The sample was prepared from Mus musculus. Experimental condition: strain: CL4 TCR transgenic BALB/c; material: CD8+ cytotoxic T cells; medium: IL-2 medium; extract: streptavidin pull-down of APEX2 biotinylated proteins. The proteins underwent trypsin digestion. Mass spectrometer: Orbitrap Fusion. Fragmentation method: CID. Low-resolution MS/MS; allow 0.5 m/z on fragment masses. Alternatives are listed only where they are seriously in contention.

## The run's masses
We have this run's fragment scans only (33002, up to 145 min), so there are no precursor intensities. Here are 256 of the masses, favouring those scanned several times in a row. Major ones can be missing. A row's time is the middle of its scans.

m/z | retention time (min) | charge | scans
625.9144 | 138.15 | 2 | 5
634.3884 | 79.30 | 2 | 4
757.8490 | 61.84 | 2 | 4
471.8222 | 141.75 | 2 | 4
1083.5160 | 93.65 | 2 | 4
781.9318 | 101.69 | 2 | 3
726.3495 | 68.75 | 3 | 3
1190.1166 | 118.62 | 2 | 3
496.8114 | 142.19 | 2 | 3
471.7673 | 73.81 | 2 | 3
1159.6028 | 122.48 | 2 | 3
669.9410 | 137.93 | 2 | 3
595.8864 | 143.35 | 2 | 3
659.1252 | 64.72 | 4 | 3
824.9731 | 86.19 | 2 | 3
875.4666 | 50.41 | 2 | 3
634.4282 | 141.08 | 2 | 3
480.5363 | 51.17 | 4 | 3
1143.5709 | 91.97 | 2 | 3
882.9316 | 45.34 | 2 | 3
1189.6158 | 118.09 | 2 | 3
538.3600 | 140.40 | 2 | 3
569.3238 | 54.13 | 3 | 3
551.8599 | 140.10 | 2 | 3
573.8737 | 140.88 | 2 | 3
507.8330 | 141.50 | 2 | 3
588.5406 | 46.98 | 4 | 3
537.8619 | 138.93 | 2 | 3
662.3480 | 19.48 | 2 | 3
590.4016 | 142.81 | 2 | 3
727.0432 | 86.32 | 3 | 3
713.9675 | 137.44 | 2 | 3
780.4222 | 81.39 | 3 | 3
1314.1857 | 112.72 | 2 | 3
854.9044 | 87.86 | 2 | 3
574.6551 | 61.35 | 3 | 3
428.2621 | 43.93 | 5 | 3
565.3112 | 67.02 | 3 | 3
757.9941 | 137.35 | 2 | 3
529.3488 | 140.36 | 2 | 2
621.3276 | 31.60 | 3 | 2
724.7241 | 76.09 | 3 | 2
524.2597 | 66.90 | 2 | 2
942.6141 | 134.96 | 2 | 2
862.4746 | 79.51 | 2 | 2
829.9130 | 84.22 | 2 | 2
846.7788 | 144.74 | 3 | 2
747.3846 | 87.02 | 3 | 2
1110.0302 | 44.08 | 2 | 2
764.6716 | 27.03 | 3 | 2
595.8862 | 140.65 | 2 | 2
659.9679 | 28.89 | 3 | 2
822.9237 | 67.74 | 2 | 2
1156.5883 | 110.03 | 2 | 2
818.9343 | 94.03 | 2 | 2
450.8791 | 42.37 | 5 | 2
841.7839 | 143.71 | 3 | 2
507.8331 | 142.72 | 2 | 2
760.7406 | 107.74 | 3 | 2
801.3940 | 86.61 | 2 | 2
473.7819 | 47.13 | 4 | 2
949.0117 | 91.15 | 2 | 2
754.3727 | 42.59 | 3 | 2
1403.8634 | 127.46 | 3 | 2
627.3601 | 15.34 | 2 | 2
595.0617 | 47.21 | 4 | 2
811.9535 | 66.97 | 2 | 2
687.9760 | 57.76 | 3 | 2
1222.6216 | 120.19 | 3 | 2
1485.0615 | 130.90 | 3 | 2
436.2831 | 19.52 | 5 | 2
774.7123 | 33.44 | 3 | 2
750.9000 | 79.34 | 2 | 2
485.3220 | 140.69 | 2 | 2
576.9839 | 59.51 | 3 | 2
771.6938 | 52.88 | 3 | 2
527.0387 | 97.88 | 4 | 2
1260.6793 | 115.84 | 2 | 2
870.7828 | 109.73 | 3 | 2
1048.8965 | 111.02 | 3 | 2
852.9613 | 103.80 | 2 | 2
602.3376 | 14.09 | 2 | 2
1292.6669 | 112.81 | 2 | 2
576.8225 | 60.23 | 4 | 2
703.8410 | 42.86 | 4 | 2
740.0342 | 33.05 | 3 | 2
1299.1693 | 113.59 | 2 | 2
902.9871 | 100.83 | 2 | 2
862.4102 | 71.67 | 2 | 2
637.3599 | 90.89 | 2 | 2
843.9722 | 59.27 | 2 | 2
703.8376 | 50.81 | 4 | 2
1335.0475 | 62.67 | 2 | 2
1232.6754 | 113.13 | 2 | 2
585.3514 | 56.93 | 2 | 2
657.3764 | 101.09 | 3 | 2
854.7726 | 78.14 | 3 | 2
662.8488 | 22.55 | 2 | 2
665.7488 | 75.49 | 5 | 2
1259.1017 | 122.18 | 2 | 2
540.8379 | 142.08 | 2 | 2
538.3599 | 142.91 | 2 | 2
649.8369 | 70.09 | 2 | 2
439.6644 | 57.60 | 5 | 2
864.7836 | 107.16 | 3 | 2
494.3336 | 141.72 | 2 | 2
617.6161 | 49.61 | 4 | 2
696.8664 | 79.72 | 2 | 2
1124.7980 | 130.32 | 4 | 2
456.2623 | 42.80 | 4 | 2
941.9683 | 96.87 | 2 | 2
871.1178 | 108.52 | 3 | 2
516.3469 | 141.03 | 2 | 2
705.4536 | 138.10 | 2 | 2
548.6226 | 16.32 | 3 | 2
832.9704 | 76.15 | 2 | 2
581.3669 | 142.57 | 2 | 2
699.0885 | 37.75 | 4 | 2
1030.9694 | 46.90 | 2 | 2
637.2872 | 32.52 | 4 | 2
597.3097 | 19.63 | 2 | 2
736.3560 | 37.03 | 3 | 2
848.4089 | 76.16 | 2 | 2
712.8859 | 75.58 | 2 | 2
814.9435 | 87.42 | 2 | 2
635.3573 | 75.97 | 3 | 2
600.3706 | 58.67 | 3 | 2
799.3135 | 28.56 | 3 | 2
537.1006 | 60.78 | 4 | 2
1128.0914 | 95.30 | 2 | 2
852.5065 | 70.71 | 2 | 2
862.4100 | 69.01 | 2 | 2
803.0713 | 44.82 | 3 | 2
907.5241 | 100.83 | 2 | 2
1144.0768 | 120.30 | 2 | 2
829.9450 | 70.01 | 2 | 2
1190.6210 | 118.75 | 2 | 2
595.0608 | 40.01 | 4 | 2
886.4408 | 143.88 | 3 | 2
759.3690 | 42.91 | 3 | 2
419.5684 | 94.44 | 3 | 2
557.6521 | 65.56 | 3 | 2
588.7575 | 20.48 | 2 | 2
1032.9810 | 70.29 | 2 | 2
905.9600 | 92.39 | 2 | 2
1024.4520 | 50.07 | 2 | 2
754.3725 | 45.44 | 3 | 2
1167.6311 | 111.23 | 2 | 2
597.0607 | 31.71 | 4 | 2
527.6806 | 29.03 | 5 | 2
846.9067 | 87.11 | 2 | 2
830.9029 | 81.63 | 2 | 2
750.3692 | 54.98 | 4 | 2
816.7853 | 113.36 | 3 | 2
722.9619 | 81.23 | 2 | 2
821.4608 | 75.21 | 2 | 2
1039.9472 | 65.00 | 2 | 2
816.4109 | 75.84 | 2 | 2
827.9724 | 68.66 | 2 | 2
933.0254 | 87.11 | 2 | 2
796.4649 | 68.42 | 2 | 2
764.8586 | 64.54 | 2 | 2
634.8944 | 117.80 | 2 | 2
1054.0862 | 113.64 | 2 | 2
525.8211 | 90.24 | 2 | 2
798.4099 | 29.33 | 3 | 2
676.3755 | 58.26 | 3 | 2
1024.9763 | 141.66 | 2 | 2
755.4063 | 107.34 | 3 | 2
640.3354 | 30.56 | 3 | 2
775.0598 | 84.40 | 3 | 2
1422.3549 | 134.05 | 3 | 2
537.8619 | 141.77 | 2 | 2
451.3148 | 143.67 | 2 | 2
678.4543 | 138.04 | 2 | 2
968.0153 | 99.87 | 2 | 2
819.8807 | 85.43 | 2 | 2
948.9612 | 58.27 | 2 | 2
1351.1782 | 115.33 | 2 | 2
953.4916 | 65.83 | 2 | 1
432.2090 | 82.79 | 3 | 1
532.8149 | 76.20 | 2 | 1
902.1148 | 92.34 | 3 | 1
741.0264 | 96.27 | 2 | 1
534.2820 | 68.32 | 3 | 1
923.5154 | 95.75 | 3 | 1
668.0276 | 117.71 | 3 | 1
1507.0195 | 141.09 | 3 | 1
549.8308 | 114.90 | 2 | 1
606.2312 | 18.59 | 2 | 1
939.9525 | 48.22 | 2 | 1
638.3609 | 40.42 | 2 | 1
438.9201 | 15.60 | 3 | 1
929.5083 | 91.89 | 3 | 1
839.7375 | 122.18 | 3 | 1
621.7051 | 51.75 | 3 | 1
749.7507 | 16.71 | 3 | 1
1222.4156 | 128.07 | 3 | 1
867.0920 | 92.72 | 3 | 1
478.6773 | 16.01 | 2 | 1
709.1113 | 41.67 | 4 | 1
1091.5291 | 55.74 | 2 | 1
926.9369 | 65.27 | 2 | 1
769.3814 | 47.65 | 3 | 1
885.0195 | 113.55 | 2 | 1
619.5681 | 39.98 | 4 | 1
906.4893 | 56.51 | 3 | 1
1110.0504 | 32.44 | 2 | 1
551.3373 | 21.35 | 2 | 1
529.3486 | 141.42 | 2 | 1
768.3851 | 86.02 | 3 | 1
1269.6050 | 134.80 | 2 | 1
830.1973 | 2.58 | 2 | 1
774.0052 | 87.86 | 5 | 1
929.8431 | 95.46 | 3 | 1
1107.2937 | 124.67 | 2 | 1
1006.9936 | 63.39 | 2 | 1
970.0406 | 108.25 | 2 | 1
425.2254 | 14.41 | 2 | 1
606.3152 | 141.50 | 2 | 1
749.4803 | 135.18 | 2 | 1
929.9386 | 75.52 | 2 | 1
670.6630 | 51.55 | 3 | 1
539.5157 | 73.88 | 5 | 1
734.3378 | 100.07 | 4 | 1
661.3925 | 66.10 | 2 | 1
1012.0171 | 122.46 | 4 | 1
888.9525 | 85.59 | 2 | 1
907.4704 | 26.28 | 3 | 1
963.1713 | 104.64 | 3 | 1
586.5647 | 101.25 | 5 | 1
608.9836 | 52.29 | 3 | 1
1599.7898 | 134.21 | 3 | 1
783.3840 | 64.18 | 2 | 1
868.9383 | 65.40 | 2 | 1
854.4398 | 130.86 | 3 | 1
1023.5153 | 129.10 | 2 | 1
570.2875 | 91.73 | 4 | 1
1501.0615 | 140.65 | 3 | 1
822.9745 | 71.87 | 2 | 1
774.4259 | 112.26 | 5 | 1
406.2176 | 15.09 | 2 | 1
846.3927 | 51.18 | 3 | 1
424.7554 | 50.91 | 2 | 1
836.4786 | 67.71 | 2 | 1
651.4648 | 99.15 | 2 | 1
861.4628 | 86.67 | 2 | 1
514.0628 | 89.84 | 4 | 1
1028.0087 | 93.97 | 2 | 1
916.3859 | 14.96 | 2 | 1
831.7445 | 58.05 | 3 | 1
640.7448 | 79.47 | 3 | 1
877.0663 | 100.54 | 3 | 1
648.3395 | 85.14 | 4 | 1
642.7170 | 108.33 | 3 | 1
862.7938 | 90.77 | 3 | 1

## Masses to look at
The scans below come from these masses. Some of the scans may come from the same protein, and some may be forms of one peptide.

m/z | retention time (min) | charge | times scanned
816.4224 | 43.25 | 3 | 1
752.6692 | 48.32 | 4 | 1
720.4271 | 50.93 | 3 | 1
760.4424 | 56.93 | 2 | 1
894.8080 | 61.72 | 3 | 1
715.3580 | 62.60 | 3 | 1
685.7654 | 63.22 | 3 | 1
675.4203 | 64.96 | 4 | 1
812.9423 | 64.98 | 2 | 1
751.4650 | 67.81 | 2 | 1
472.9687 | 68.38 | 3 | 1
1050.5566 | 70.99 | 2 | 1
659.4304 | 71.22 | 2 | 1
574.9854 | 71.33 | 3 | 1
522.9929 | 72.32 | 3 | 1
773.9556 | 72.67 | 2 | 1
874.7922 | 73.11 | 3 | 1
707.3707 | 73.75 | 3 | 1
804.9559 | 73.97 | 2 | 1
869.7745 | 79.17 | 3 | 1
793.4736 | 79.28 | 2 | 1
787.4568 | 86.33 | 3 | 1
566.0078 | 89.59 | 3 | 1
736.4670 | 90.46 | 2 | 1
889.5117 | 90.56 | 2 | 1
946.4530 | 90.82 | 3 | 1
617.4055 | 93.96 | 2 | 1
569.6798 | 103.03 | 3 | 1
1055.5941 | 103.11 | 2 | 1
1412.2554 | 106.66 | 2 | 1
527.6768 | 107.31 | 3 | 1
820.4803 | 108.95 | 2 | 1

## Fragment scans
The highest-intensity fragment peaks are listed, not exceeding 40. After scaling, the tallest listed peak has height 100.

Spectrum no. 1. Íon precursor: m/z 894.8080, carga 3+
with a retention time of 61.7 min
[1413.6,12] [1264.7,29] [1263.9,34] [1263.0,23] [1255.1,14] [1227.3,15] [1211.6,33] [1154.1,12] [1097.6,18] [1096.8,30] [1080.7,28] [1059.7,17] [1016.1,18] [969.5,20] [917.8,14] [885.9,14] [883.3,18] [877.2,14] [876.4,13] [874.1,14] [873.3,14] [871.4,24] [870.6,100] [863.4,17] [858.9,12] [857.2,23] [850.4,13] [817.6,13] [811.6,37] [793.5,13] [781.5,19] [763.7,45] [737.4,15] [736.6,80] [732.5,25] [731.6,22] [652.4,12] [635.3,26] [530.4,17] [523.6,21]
Putative IDs:
1. (tmt)-NTQK(tmt)EPISDNQGMEEFK(tmt) (99%)
Matched peaks: y3 at 652.4, y4 at 781.5, y6 at 969.5, y7 at 1097.6, y8 at 1211.6, y10 at 1413.6, y11^2 at 763.7, b5 at 1059.7, b5^2 at 530.4, b9^2 at 736.6, b10^2 at 793.5, b12^2 at 885.9, b14^2 at 1016.1, b15^2 at 1080.7, b16^2 at 1154.1, b7^2 or y3-NH3 at 635.3, y13^2 or b12-H2O^2 at 877.2

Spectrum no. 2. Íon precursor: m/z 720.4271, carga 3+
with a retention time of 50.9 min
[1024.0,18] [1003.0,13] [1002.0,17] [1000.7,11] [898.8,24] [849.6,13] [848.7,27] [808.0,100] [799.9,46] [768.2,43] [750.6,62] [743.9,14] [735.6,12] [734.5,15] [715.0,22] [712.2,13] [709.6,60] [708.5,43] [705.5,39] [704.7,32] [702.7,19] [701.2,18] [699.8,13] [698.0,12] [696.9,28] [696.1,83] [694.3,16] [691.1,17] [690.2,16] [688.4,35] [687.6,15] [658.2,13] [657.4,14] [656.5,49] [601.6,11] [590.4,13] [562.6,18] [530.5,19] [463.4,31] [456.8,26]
Putative IDs:
1. (tmt)-K(tmt)VPEIGNN(deam)GTQVSK(tmt) (40%)
Matched peaks: y2 at 463.4, y3 at 562.6, y6 at 848.7, b4^2 at 456.8, b8^2 at 656.5, b11^2 at 799.9, y6 13C at 849.6

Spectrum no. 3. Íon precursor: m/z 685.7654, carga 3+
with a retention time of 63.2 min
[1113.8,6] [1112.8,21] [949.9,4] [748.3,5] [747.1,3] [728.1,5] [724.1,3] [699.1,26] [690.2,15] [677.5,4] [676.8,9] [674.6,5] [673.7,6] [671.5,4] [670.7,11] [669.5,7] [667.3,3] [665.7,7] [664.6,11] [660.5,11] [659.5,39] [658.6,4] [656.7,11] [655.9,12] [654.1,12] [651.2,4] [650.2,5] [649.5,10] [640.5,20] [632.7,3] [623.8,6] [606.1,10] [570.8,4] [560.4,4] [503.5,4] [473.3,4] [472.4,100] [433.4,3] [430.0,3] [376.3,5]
Putative IDs:
1. (tmt)-QK(tmt)IDPVASVPVSK(tmt) (99%)
Matched peaks: y1 at 376.3, y4 at 659.5, y9 at 1112.8, y11^2 at 670.7, b4^2 at 472.4, b7^2 at 606.1, b8^2 at 649.5, b9^2 at 699.1, b8-H2O^2 at 640.5, b9-H2O^2 at 690.2, y4 13C at 660.5, y9 13C at 1113.8

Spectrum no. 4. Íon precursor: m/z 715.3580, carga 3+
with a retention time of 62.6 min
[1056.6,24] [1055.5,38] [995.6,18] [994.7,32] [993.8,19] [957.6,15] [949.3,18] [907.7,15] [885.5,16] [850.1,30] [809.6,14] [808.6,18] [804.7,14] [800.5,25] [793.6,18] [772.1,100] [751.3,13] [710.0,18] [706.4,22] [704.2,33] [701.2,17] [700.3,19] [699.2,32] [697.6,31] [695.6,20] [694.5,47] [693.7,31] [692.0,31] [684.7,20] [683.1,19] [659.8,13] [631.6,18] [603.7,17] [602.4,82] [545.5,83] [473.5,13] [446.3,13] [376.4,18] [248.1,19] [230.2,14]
Putative IDs:
1. (tmt)-TDEAFFDSERDPEK(tmt) (90%)
Matched peaks: y1 at 376.4, y3 at 602.4, y7^2 at 545.5, y12^2 at 850.1, y13^2 at 907.7, b2 at 446.3, b5 at 793.6, b7 at 1055.5, b11^2 at 772.1, b7 13C at 1056.6

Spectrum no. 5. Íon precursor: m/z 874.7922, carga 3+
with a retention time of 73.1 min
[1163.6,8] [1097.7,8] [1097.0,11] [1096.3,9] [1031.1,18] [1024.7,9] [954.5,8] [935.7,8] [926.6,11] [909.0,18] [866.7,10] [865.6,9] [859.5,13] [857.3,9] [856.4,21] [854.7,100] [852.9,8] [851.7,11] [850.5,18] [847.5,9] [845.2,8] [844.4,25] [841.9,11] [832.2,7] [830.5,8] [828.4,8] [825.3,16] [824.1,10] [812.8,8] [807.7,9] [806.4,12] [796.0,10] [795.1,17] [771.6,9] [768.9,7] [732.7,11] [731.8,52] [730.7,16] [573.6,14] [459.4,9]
Putative IDs:
1. (tmt)-K(tmt)SQDVESVQEVEGPYWQR (90%)
Matched peaks: y6 at 806.4, y7 at 935.7, y9 at 1163.6, b4^2 at 459.4, b12^2 at 909.0, b6^2 or y9-H2O^2 at 573.6, b10^2 or y13-H2O^2 at 795.1, b11^2 or y14-H2O^2 at 844.4

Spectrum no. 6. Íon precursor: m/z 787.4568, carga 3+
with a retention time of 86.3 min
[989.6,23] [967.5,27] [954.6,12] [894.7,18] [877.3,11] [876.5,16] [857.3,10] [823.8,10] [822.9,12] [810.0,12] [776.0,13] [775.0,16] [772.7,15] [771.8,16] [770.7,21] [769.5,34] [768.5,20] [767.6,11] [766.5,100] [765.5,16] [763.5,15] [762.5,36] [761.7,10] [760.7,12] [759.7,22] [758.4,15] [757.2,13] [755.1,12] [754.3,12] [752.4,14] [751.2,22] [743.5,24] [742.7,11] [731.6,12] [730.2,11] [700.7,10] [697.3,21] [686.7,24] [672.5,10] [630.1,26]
Putative IDs:
1. (tmt)-IALQSPQPGHIINPASMK(tmt) (90%)
Matched peaks: y5 at 762.5, y6 at 876.5, y7 at 989.6, y13^2 at 810.0, b7 at 967.5, b10^2 at 630.1, b11^2 at 686.7, y5 13C at 763.5, y6 13C at 877.3

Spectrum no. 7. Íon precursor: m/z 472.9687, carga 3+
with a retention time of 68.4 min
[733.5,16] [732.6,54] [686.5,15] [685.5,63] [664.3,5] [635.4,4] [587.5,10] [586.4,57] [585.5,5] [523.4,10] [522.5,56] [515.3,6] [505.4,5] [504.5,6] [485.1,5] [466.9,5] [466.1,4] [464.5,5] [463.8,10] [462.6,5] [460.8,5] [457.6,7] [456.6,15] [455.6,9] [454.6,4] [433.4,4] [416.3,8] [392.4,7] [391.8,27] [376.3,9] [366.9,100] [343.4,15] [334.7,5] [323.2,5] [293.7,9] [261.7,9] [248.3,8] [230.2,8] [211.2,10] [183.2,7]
Putative IDs:
1. (tmt)-VRTVLNEK(tmt) (30%)
Matched peaks: y1 at 376.3, y4 at 732.6, y4^2 at 366.9, y5^2 at 416.3, b3 at 586.4, b3^2 at 293.7, b4 at 685.5, b4^2 at 343.4, b6^2 at 456.6, b3 13C at 587.5, b4 13C at 686.5, y4 13C at 733.5

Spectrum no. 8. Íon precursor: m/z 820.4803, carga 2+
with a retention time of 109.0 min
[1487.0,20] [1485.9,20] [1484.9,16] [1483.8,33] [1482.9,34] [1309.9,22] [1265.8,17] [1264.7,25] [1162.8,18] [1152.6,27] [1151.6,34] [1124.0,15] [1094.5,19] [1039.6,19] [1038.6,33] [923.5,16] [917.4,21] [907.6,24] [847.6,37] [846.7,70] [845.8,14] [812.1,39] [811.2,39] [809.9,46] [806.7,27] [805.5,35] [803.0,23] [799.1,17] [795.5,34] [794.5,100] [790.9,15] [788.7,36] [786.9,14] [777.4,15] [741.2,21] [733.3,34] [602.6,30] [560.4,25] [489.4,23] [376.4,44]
Putative IDs:
1. (tmt)-TFSNDIMLLK(tmt) (99%)
Matched peaks: y1 at 376.4, y2 at 489.4, y3 at 602.6, y5 at 846.7, y8 at 1162.8, y9 at 1309.9, b5 at 794.5, b6 at 907.6, b7 at 1038.6, b8 at 1151.6, b9 at 1264.7, b5-NH3 at 777.4, precursor-H2O^2 at 811.2, b5 13C at 795.5, y5 13C at 847.6, b7 13C at 1039.6, b8 13C at 1152.6, b9 13C at 1265.8

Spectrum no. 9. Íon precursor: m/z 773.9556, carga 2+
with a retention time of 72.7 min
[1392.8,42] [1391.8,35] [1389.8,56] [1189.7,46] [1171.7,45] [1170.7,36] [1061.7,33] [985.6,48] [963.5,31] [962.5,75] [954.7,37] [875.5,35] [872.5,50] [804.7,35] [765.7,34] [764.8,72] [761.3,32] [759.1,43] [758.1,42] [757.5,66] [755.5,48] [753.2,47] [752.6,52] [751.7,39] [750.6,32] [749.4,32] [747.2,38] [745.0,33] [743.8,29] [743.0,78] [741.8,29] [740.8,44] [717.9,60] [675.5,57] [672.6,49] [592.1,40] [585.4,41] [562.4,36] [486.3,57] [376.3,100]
Putative IDs:
1. (tmt)-QQVSAELWK(tmt) (99%)
Matched peaks: y1 at 376.3, y2 at 562.4, y3 at 675.5, y4 at 804.7, y5 at 875.5, y6 at 962.5, y7 at 1061.7, y8 at 1189.7, b2 at 486.3, b3 at 585.4, b6 at 872.5, b7 at 985.6, b8 at 1171.7, precursor-H2O^2 at 764.8, y6 13C at 963.5

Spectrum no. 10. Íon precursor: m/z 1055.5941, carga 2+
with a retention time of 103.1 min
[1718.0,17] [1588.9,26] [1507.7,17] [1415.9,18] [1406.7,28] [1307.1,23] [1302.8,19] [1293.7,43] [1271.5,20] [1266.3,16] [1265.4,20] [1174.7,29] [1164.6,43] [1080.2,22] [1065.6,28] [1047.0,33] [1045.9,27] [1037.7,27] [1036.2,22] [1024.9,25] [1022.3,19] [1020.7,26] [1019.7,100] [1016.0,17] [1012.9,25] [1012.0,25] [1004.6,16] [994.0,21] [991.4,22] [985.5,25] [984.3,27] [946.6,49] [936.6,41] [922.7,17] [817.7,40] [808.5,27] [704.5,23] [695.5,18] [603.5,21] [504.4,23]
Putative IDs:
1. (tmt)-YSNTLQEVELTVQK(tmt) (99%)
Matched peaks: y2 at 504.4, y3 at 603.5, y4 at 704.5, y5 at 817.7, y6 at 946.6, y8 at 1174.7, y9 at 1302.8, y10 at 1415.9, y13 at 1718.0, b4 at 695.5, b5 at 808.5, b6 at 936.6, b7 at 1065.6, b8 at 1164.6, b9 at 1293.7, b10 at 1406.7, b11 at 1507.7, b12-H2O at 1588.9, precursor-H2O^2 at 1047.0

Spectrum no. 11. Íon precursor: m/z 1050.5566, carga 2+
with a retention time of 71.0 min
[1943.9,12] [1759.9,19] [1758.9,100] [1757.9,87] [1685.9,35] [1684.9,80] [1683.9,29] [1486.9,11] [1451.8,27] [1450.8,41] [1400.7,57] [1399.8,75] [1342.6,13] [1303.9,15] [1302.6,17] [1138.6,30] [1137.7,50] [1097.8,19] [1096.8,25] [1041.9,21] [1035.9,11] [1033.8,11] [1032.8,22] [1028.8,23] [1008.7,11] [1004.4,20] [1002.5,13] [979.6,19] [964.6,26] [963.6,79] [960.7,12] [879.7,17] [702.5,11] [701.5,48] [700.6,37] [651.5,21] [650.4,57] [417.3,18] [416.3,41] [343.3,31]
Putative IDs:
1. (tmt)-LPSSSPPLEPTDTSVTSR (90%)
Matched peaks: y6 at 650.4, y9 at 963.6, y12 at 1302.6, y13 at 1399.8, y13^2 at 700.6, y14 at 1486.9, y17 at 1757.9, y17^2 at 879.7, b1 at 343.3, b5 at 701.5, b8 at 1008.7, b9 at 1137.7, b12 at 1450.8, precursor-H2O^2 at 1041.9, y6 13C at 651.5, b5 13C at 702.5, y9 13C at 964.6, b9 13C at 1138.6, y13 13C at 1400.7, b12 13C at 1451.8, y17 13C at 1758.9

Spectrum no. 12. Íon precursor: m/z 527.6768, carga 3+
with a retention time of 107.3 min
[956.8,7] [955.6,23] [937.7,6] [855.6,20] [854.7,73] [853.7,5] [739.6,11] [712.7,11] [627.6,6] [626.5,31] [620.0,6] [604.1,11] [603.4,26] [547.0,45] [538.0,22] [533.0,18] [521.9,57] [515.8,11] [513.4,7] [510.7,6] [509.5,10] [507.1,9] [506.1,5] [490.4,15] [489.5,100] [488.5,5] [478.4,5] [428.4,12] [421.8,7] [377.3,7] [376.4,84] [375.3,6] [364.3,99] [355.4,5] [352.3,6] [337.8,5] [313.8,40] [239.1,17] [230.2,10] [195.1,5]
Putative IDs:
1. (tmt)-ILGLLDTHLK(tmt) (99%)
Matched peaks: y1 at 376.4, y2 at 489.5, y4^2 at 364.3, y5^2 at 421.8, y9^2 at 620.0, b3 at 513.4, b5 at 739.6, b6 at 854.7, b8^2 at 547.0, b9^2 at 603.4, b8-H2O^2 at 538.0, y3^2 or b4^2 at 313.8, y3 or b4 at 626.5, y6 or b7 at 955.6, precursor-H2O^3 at 521.9, y1 13C at 377.3, y2 13C at 490.4, b6 13C at 855.6

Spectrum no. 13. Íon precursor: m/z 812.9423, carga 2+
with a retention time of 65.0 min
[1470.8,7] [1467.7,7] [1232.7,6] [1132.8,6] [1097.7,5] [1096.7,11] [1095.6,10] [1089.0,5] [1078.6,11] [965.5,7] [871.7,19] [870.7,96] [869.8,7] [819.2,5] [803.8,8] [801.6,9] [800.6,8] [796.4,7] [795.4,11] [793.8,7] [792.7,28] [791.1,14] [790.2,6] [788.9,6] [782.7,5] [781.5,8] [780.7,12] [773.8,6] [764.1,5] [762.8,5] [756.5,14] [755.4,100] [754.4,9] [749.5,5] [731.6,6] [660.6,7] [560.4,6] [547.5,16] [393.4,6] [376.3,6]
Putative IDs:
1. (tmt)-YC(cam)SDPLIGNK(tmt) (99%)
Matched peaks: y1 at 376.3, y3 at 547.5, y4 at 660.6, y5 at 773.8, y6 at 870.7, b1 at 393.4, b4 at 755.4, b6 at 965.5, b7 at 1078.6, precursor-H2O^2 at 803.8, b4 13C at 756.5, y6 13C at 871.7

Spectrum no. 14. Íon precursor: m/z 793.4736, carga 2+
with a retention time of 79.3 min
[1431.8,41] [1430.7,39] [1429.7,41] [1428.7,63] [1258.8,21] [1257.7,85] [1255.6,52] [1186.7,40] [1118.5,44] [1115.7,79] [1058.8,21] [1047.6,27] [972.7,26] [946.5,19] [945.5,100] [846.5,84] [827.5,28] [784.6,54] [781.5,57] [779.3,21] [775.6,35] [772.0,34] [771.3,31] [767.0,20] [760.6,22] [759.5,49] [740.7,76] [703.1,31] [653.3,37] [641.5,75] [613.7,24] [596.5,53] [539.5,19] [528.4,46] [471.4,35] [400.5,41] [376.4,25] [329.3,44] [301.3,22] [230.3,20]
Putative IDs:
1. (tmt)-VAAGIVSYGYK(tmt) (99%)
Matched peaks: y1 at 376.4, y2 at 539.5, y3 at 596.5, y4 at 759.5, y5 at 846.5, y6 at 945.5, y7 at 1058.8, y8 at 1115.7, y9 at 1186.7, y10 at 1257.7, b1 at 329.3, b2 at 400.5, b3 at 471.4, b4 at 528.4, b5 at 641.5, b6 at 740.7, b7 at 827.5, b9 at 1047.6, b8-H2O at 972.7, a1 at 301.3, precursor-H2O^2 at 784.6, y4 13C at 760.6, y6 13C at 946.5, y10 13C at 1258.8

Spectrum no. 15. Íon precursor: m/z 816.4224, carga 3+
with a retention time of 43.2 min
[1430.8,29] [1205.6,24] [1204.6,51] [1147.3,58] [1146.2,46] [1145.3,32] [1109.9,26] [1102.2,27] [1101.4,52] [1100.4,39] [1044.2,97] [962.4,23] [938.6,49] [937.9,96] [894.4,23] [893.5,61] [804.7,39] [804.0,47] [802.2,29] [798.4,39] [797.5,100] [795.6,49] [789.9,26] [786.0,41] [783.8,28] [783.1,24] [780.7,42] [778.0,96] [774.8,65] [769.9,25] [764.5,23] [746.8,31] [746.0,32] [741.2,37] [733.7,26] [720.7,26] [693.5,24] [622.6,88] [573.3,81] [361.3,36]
Putative IDs:
1. (tmt)-MPDK(tmt)SPEPVDTTSETQAR (90%)
Matched peaks: y8 at 893.5, y11 at 1204.6, y13 at 1430.8, y15^2 at 937.9, y17^2 at 1044.2, b1 at 361.3, b3 at 573.3, b7^2 at 622.6, b9^2 at 720.7, b10^2 at 778.0, b16^2 at 1101.4, y8 13C at 894.4, y11 13C at 1205.6

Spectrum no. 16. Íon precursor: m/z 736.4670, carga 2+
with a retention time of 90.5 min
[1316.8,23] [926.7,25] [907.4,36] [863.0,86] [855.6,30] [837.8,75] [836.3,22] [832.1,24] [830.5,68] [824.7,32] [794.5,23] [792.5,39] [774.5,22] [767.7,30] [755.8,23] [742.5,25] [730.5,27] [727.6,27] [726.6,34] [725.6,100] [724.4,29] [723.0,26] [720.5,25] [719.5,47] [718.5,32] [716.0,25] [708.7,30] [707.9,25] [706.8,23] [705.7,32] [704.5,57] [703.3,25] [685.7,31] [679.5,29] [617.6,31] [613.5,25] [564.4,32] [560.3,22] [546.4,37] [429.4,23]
Putative IDs:
1. (tmt)-AQALELAGLK(tmt) (98%)
Matched peaks: y3 at 546.4, y4 at 617.6, y5 at 730.5, b2 at 429.4, b4 at 613.5, b5 at 742.5, b6 at 855.6, b7 at 926.7, b5-H2O at 724.4

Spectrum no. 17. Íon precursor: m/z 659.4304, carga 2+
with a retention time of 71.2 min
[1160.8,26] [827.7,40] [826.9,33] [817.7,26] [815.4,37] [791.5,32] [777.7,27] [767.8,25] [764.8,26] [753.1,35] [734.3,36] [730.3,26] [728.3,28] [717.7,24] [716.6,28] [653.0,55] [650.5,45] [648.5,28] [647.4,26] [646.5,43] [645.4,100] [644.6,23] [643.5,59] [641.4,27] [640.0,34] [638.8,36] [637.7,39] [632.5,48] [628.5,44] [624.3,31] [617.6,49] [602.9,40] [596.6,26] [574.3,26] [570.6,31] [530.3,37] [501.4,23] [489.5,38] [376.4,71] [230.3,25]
Putative IDs:
1. (tmt)-SLASQLIK(tmt) (98%)
Matched peaks: y1 at 376.4, y2 at 489.5, y4 at 730.3, y5 at 817.7, b3 at 501.4, b5 at 716.6, precursor-H2O^2 at 650.5

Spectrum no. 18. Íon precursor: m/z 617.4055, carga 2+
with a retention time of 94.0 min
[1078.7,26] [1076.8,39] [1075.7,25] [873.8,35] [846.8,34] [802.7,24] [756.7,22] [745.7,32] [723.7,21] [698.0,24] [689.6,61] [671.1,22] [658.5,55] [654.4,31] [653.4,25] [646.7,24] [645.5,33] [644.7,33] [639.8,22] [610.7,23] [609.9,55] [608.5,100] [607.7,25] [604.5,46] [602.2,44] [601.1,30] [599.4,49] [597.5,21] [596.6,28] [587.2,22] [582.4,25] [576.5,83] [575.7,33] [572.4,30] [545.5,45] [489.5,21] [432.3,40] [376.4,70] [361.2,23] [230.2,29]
Putative IDs:
1. (tmt)-MALLSIK(tmt) (99%)
Matched peaks: y1 at 376.4, y2 at 489.5, y3 at 576.5, y4 at 689.6, y5 at 802.7, y6 at 873.8, b1 at 361.2, b2 at 432.3, b3 at 545.5, b4 at 658.5, b5 at 745.7, precursor-H2O^2 at 608.5

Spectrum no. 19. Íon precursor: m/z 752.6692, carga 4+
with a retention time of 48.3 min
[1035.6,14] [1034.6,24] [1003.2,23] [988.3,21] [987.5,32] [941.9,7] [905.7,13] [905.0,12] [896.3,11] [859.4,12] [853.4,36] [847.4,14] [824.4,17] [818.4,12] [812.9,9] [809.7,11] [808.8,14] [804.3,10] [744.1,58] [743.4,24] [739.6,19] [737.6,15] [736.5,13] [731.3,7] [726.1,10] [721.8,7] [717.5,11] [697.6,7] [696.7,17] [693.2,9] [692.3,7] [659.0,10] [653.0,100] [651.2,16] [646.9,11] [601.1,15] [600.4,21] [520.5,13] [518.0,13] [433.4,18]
Putative IDs:
1. (tmt)-SPQVTTENITTNTK(tmt)PQTSTSGK(tmt) (90%)
Matched peaks: y2 at 433.4, y3 at 520.5, y8 at 1034.6, y8^2 at 518.0, y9^2 at 696.7, y11^2 at 804.3, y13^2 at 905.0, b13^2 at 808.8, b14^2 at 987.5, b11-H2O^2 at 692.3, y8 13C at 1035.6

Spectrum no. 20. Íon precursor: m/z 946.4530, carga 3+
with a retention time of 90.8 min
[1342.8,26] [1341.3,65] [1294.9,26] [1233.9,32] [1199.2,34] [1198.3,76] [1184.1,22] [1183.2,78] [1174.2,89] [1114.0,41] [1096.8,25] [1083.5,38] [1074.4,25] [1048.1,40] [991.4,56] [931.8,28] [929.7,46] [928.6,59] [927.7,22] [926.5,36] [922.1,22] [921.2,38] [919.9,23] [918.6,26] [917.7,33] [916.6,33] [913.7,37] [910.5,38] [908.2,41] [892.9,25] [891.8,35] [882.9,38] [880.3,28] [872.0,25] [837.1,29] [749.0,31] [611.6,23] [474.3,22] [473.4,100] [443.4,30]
Putative IDs:
1. (tmt)-AAAPAPEEEMDEC(cam)EQALAAEPK(tmt) plus a sodium ion in place of a proton (+21.982 Da), site not determined (40%)
Matched peaks: y2 at 473.4, y7 at 928.6, y11^2 at 749.0, y13^2 at 872.0, y17^2 at 1114.0, y19^2 at 1198.3, y20^2 at 1233.9, b3 at 443.4, b5 at 611.6, b14^2 at 891.8, b16^2 at 991.4, b20^2 at 1183.2, b20-H2O^2 at 1174.2, y2 13C at 474.3

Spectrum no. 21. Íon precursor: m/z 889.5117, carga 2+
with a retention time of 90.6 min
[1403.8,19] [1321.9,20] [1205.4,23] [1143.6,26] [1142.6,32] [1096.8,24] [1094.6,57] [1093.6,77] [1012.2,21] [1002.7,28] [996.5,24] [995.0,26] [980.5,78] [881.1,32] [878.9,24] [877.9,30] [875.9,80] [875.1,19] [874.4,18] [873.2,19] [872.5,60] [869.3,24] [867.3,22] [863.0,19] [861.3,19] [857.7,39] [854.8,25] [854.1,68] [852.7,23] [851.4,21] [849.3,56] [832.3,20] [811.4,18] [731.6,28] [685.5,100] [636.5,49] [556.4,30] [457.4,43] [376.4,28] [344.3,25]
Putative IDs:
1. (tmt)-NIVEPTSGDLFK(tmt) (99%)
Matched peaks: y1 at 376.4, y3 at 636.5, y8 at 1093.6, y10 at 1321.9, b1 at 344.3, b2 at 457.4, b3 at 556.4, b4 at 685.5, b9 at 1142.6, y8 13C at 1094.6, b9 13C at 1143.6

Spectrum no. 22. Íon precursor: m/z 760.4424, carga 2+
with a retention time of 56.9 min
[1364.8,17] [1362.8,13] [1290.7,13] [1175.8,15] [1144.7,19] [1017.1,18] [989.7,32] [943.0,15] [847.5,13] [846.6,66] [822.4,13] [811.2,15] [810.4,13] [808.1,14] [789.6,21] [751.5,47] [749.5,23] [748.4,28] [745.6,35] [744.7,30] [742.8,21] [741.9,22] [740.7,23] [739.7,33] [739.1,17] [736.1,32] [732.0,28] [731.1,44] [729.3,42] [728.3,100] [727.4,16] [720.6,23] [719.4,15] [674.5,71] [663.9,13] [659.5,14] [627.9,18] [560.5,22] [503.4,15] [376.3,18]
Putative IDs:
1. (tmt)-DSVTVDNLAK(tmt) (99%)
Matched peaks: y1 at 376.3, y3 at 560.5, y4 at 674.5, y5 at 789.6, y7 at 989.7, y9 at 1175.8, b6 at 846.6, b9 at 1144.7, a3 at 503.4, precursor-H2O^2 at 751.5, b6 13C at 847.5

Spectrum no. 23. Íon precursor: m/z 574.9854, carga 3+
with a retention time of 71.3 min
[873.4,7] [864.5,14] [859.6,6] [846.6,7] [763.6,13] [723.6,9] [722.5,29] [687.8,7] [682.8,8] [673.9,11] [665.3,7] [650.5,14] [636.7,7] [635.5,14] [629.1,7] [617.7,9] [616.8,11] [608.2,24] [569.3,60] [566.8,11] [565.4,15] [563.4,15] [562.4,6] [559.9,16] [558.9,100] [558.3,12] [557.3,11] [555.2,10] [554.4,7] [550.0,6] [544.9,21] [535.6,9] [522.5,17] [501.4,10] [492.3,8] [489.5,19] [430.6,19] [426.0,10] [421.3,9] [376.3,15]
Putative IDs:
1. (tmt)-YQEITHSIYLAR (99%)
Matched peaks: y4 at 522.5, y5 at 635.5, y6 at 722.5, y7 at 859.6, y7^2 at 430.6, b3 at 650.5, b4 at 763.6, b5 at 864.5, b6^2 at 501.4, b7^2 at 544.9, b5-H2O at 846.6, precursor-H2O^3 at 569.3, y5 13C at 636.7, y6 13C at 723.6

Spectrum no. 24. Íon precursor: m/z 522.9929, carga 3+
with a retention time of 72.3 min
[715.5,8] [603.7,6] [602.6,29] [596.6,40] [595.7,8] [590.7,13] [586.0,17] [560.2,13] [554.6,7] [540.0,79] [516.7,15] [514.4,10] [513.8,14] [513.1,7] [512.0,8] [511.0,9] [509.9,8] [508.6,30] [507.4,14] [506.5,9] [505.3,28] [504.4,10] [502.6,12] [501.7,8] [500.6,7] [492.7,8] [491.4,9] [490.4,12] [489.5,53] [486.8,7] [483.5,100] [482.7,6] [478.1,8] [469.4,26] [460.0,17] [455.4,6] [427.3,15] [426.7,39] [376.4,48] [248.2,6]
Putative IDs:
1. (tmt)-NHLEEILIK(tmt) (95%)
Matched peaks: y1 at 376.4, y2 at 489.5, y3 at 602.6, y4 at 715.5, b5^2 at 426.7, b6^2 at 483.5, b7^2 at 540.0, b8^2 at 596.6, y2 13C at 490.4, y3 13C at 603.7

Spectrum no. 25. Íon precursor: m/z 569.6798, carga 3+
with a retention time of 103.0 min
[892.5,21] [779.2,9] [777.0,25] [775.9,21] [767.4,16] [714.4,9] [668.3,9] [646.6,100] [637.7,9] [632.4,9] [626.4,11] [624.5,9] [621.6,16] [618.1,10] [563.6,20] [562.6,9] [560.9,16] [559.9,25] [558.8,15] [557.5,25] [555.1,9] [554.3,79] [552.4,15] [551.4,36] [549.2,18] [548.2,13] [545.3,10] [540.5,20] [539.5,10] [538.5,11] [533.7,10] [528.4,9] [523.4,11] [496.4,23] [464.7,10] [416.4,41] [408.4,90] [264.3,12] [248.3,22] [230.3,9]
Putative IDs:
1. (tmt)-LK(tmt)DLFTDLQR (98%)
Matched peaks: y3 at 416.4, y5 at 632.4, y6 at 779.2, y7 at 892.5, b3^2 at 408.4, b4^2 at 464.7, b5^2 at 538.5, b7^2 at 646.6, b9^2 at 767.4

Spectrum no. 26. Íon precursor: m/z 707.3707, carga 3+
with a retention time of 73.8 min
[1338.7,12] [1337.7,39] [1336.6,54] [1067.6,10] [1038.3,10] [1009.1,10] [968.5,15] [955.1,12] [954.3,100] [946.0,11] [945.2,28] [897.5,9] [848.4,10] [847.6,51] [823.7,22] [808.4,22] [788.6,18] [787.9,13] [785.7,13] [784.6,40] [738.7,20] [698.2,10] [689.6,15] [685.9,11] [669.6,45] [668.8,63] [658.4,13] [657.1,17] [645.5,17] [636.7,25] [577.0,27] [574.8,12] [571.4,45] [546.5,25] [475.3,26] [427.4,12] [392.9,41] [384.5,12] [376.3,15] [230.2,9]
Putative IDs:
1. NVNVK(tmt)PGDVC(cam)YVAGWGR (99%)
Matched peaks: y4 at 475.3, y6 at 645.5, y7 at 808.4, y8 at 968.5, y9 at 1067.6, y12 at 1336.6, y12^2 at 668.8, y13^2 at 847.6, y15^2 at 954.3, y15^3 at 636.7, b4 at 427.4, b5 at 784.6, b5^2 at 392.9, b9^2 at 577.0, b10^2 at 657.1, b11^2 at 738.7, b12^2 at 787.9, b13^2 at 823.7, b15^2 or y15-H2O^2 at 945.2, b5 13C at 785.7, y12 13C at 1337.7

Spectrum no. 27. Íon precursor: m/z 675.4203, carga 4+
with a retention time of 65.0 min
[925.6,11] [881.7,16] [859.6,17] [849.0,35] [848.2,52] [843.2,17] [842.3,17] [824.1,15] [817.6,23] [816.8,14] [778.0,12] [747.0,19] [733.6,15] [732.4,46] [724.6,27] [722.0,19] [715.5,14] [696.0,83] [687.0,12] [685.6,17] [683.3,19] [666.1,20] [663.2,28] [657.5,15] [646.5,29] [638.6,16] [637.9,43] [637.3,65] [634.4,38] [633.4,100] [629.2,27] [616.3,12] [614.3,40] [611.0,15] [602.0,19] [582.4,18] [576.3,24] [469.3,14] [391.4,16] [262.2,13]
Putative IDs:
1. (tmt)-TSK(tmt)PAAEILIK(tmt)PQEEK(tmt) (98%)
Matched peaks: y5 at 859.6, y8^2 at 722.0, y10^2 at 843.2, b8^2 at 629.2, b9^2 at 685.6, b11^3 at 614.3, b14^3 at 732.4, y3-H2O at 616.3, b5-H2O at 925.6

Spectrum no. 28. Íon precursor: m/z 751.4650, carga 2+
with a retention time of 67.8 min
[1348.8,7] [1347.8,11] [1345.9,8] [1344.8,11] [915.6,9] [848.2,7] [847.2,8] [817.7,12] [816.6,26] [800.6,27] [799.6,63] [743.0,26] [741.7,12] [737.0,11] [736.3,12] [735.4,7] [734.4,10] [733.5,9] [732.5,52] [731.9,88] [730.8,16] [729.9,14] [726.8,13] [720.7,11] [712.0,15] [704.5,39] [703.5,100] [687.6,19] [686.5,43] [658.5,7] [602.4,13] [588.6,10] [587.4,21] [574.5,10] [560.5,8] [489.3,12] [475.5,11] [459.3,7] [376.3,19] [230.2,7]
Putative IDs:
1. (tmt)-TQQVIPMVK(tmt) (99%)
Matched peaks: y1 at 376.3, y2 at 475.5, y4 at 703.5, y5 at 816.6, y6 at 915.6, b2 at 459.3, b3 at 587.4, b4 at 686.5, b5 at 799.6, a4 at 658.5, b3 13C at 588.6, b4 13C at 687.6, y4 13C at 704.5, b5 13C at 800.6, y5 13C at 817.7

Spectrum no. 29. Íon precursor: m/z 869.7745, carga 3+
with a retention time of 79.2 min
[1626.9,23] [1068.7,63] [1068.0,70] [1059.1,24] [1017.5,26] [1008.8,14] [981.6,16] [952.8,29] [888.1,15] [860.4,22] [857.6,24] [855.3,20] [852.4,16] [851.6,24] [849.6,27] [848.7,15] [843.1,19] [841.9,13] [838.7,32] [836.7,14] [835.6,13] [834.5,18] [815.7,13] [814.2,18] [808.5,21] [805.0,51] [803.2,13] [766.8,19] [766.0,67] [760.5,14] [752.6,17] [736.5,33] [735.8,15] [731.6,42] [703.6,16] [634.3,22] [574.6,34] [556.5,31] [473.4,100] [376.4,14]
Putative IDs:
1. (tmt)-GTPAPVQEENDSTAFMETPK(tmt) (90%)
Matched peaks: y1 at 376.4, y2 at 473.4, y3 at 574.6, y4 at 703.6, y5 at 834.5, y6 at 981.6, y11^2 at 735.8, b4 at 556.5, b6 at 752.6, b14 at 1626.9, b14^2 at 814.2, b18^2 at 1068.0, b14-H2O^2 at 805.0, b17-H2O^2 at 1008.8, b18-H2O^2 at 1059.1, b17^2 or y16-H2O^2 at 1017.5

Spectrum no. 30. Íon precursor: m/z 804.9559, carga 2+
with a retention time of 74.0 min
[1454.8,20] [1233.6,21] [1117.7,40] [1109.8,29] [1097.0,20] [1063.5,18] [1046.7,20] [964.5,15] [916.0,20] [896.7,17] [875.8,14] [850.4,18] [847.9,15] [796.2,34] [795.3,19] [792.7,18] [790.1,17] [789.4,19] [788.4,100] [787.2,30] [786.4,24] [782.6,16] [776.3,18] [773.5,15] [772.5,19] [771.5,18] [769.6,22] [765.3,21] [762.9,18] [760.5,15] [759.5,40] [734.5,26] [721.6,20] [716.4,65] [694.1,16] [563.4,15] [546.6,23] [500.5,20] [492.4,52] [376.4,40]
Putative IDs:
1. (tmt)-FDASAENVGIK(tmt) (99%)
Matched peaks: y1 at 376.4, y3 at 546.6, y5 at 759.5, y8 at 1046.7, y9 at 1117.7, b2 at 492.4, b3 at 563.4, b5 at 721.6, b6 at 850.4, b7 at 964.5, b8 at 1063.5, b10 at 1233.6, precursor-H2O^2 at 796.2, y5 13C at 760.5

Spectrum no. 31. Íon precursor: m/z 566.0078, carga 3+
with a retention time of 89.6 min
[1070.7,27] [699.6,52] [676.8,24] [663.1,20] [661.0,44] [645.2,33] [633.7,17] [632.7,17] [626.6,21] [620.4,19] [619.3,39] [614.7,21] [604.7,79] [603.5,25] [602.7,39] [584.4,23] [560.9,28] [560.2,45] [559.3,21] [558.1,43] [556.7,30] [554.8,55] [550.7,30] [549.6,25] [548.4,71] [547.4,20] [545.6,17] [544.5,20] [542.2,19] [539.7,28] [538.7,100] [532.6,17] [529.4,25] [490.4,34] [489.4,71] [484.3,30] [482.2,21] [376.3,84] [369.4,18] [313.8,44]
Putative IDs:
1. (tmt)-ALDAVLEEHLK(tmt) (99%)
Matched peaks: y1 at 376.3, y2 at 489.4, y3 at 626.6, y3^2 at 313.8, y8^2 at 584.4, b3 at 529.4, b5 at 699.6, b8 at 1070.7, b9^2 at 604.7, b10^2 at 661.0, precursor-H2O^3 at 560.2

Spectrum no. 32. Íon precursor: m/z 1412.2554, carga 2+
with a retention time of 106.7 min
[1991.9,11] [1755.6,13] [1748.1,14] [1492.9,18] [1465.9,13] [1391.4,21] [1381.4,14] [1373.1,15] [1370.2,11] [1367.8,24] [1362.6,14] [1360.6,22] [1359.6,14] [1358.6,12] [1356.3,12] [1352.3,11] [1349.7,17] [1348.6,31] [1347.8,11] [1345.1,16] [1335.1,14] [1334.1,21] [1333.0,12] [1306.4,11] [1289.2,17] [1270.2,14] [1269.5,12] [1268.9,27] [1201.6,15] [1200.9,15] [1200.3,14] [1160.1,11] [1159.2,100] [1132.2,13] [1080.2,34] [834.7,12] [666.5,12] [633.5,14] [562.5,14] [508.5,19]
Putative IDs: unidentified

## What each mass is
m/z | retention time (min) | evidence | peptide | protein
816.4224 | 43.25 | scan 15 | (tmt)-MPDK(tmt)SPEPVDTTSETQAR | Mki67
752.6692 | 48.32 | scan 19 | (tmt)-SPQVTTENITTNTK(tmt)PQTSTSGK(tmt) | Mki67
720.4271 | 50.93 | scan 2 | (tmt)-K(tmt)VPEIGNN(deam)GTQVSK(tmt) (only a guess) | Mki67, if the peptide is right
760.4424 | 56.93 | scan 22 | (tmt)-DSVTVDNLAK(tmt) | Mki67
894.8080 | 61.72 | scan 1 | (tmt)-NTQK(tmt)EPISDNQGMEEFK(tmt) | Mki67
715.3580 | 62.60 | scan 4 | (tmt)-TDEAFFDSERDPEK(tmt) | Heatr1
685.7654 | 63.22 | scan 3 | (tmt)-QK(tmt)IDPVASVPVSK(tmt) | Mki67
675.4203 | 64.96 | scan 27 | (tmt)-TSK(tmt)PAAEILIK(tmt)PQEEK(tmt) | Mki67
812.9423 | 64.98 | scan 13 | (tmt)-YC(cam)SDPLIGNK(tmt) | Mki67
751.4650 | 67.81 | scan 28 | (tmt)-TQQVIPMVK(tmt) | Gzmb
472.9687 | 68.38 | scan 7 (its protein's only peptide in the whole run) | (tmt)-VRTVLNEK(tmt) (only a guess) | Isl1 (or a close relative), if the peptide is right (rests on one peptide)
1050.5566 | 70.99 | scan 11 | (tmt)-LPSSSPPLEPTDTSVTSR | Mki67
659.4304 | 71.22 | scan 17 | (tmt)-SLASQLIK(tmt) | Heatr1
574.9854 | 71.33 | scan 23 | (tmt)-YQEITHSIYLAR | Baz1b
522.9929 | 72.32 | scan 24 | (tmt)-NHLEEILIK(tmt) | Heatr1
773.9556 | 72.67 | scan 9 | (tmt)-QQVSAELWK(tmt) | Baz1b
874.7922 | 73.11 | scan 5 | (tmt)-K(tmt)SQDVESVQEVEGPYWQR | Heatr1
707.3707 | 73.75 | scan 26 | NVNVK(tmt)PGDVC(cam)YVAGWGR | Gzmb
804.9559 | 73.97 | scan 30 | (tmt)-FDASAENVGIK(tmt) | Mki67
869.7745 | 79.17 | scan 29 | (tmt)-GTPAPVQEENDSTAFMETPK(tmt) | Mki67
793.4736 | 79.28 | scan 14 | (tmt)-VAAGIVSYGYK(tmt) | Gzmb
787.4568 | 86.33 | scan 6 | (tmt)-IALQSPQPGHIINPASMK(tmt) | Mki67
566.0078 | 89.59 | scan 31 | (tmt)-ALDAVLEEHLK(tmt) | Heatr1
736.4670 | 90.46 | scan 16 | (tmt)-AQALELAGLK(tmt) | Mki67
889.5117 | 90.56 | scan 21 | (tmt)-NIVEPTSGDLFK(tmt) | Mki67
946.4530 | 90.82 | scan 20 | (tmt)-AAAPAPEEEMDEC(cam)EQALAAEPK(tmt) and a sodium ion in place of a proton (+21.982 Da), position not fixed by the fragments (only a guess) | Eef1g, if the peptide is right
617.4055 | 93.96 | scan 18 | (tmt)-MALLSIK(tmt) | Gzmb
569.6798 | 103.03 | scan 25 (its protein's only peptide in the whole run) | (tmt)-LK(tmt)DLFTDLQR | Itgal (rests on one peptide)
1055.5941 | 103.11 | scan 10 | (tmt)-YSNTLQEVELTVQK(tmt) | Gzmb
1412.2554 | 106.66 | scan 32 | not assigned | -
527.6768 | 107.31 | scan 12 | (tmt)-ILGLLDTHLK(tmt) | Eef1g
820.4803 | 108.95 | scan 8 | (tmt)-TFSNDIMLLK(tmt) | Gzmb

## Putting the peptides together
- Scans 1, 3, 6, 11, 13, 15, 16, 19, 21, 22, 27, 29 and 30: 13 peptides of Proliferation marker protein Ki-67 (Mki67, E9PVX6). These scans cover residues 187-198, 1000-1021, 1158-1177, 1687-1696, 1821-1838, 2411-2438, 2541-2558, 2585-2601, 2712-2724, 2734-2743, 3041-3051 and 3107-3122 of its 3177 residues. Scan 2 may belong here too.
- Scans 4, 5, 17, 24 and 31: 5 peptides of HEAT repeat-containing protein 1 (Heatr1, G3X9B1). These scans cover residues 281-288, 377-385, 439-449, 1189-1206 and 1973-1986 of its 2143 residues.
- Scans 8, 10, 14, 18, 26 and 28: 6 peptides of Granzyme B(G,H) (Gzmb, P04187). These scans cover residues 35-41, 85-93, 104-113, 133-149, 156-169 and 212-222 of its 247 residues.
- Scans 9 and 23: 2 peptides of Tyrosine-protein kinase BAZ1B (Baz1b, Q9Z277). These scans cover residues 771-779 and 1025-1036 of its 1479 residues.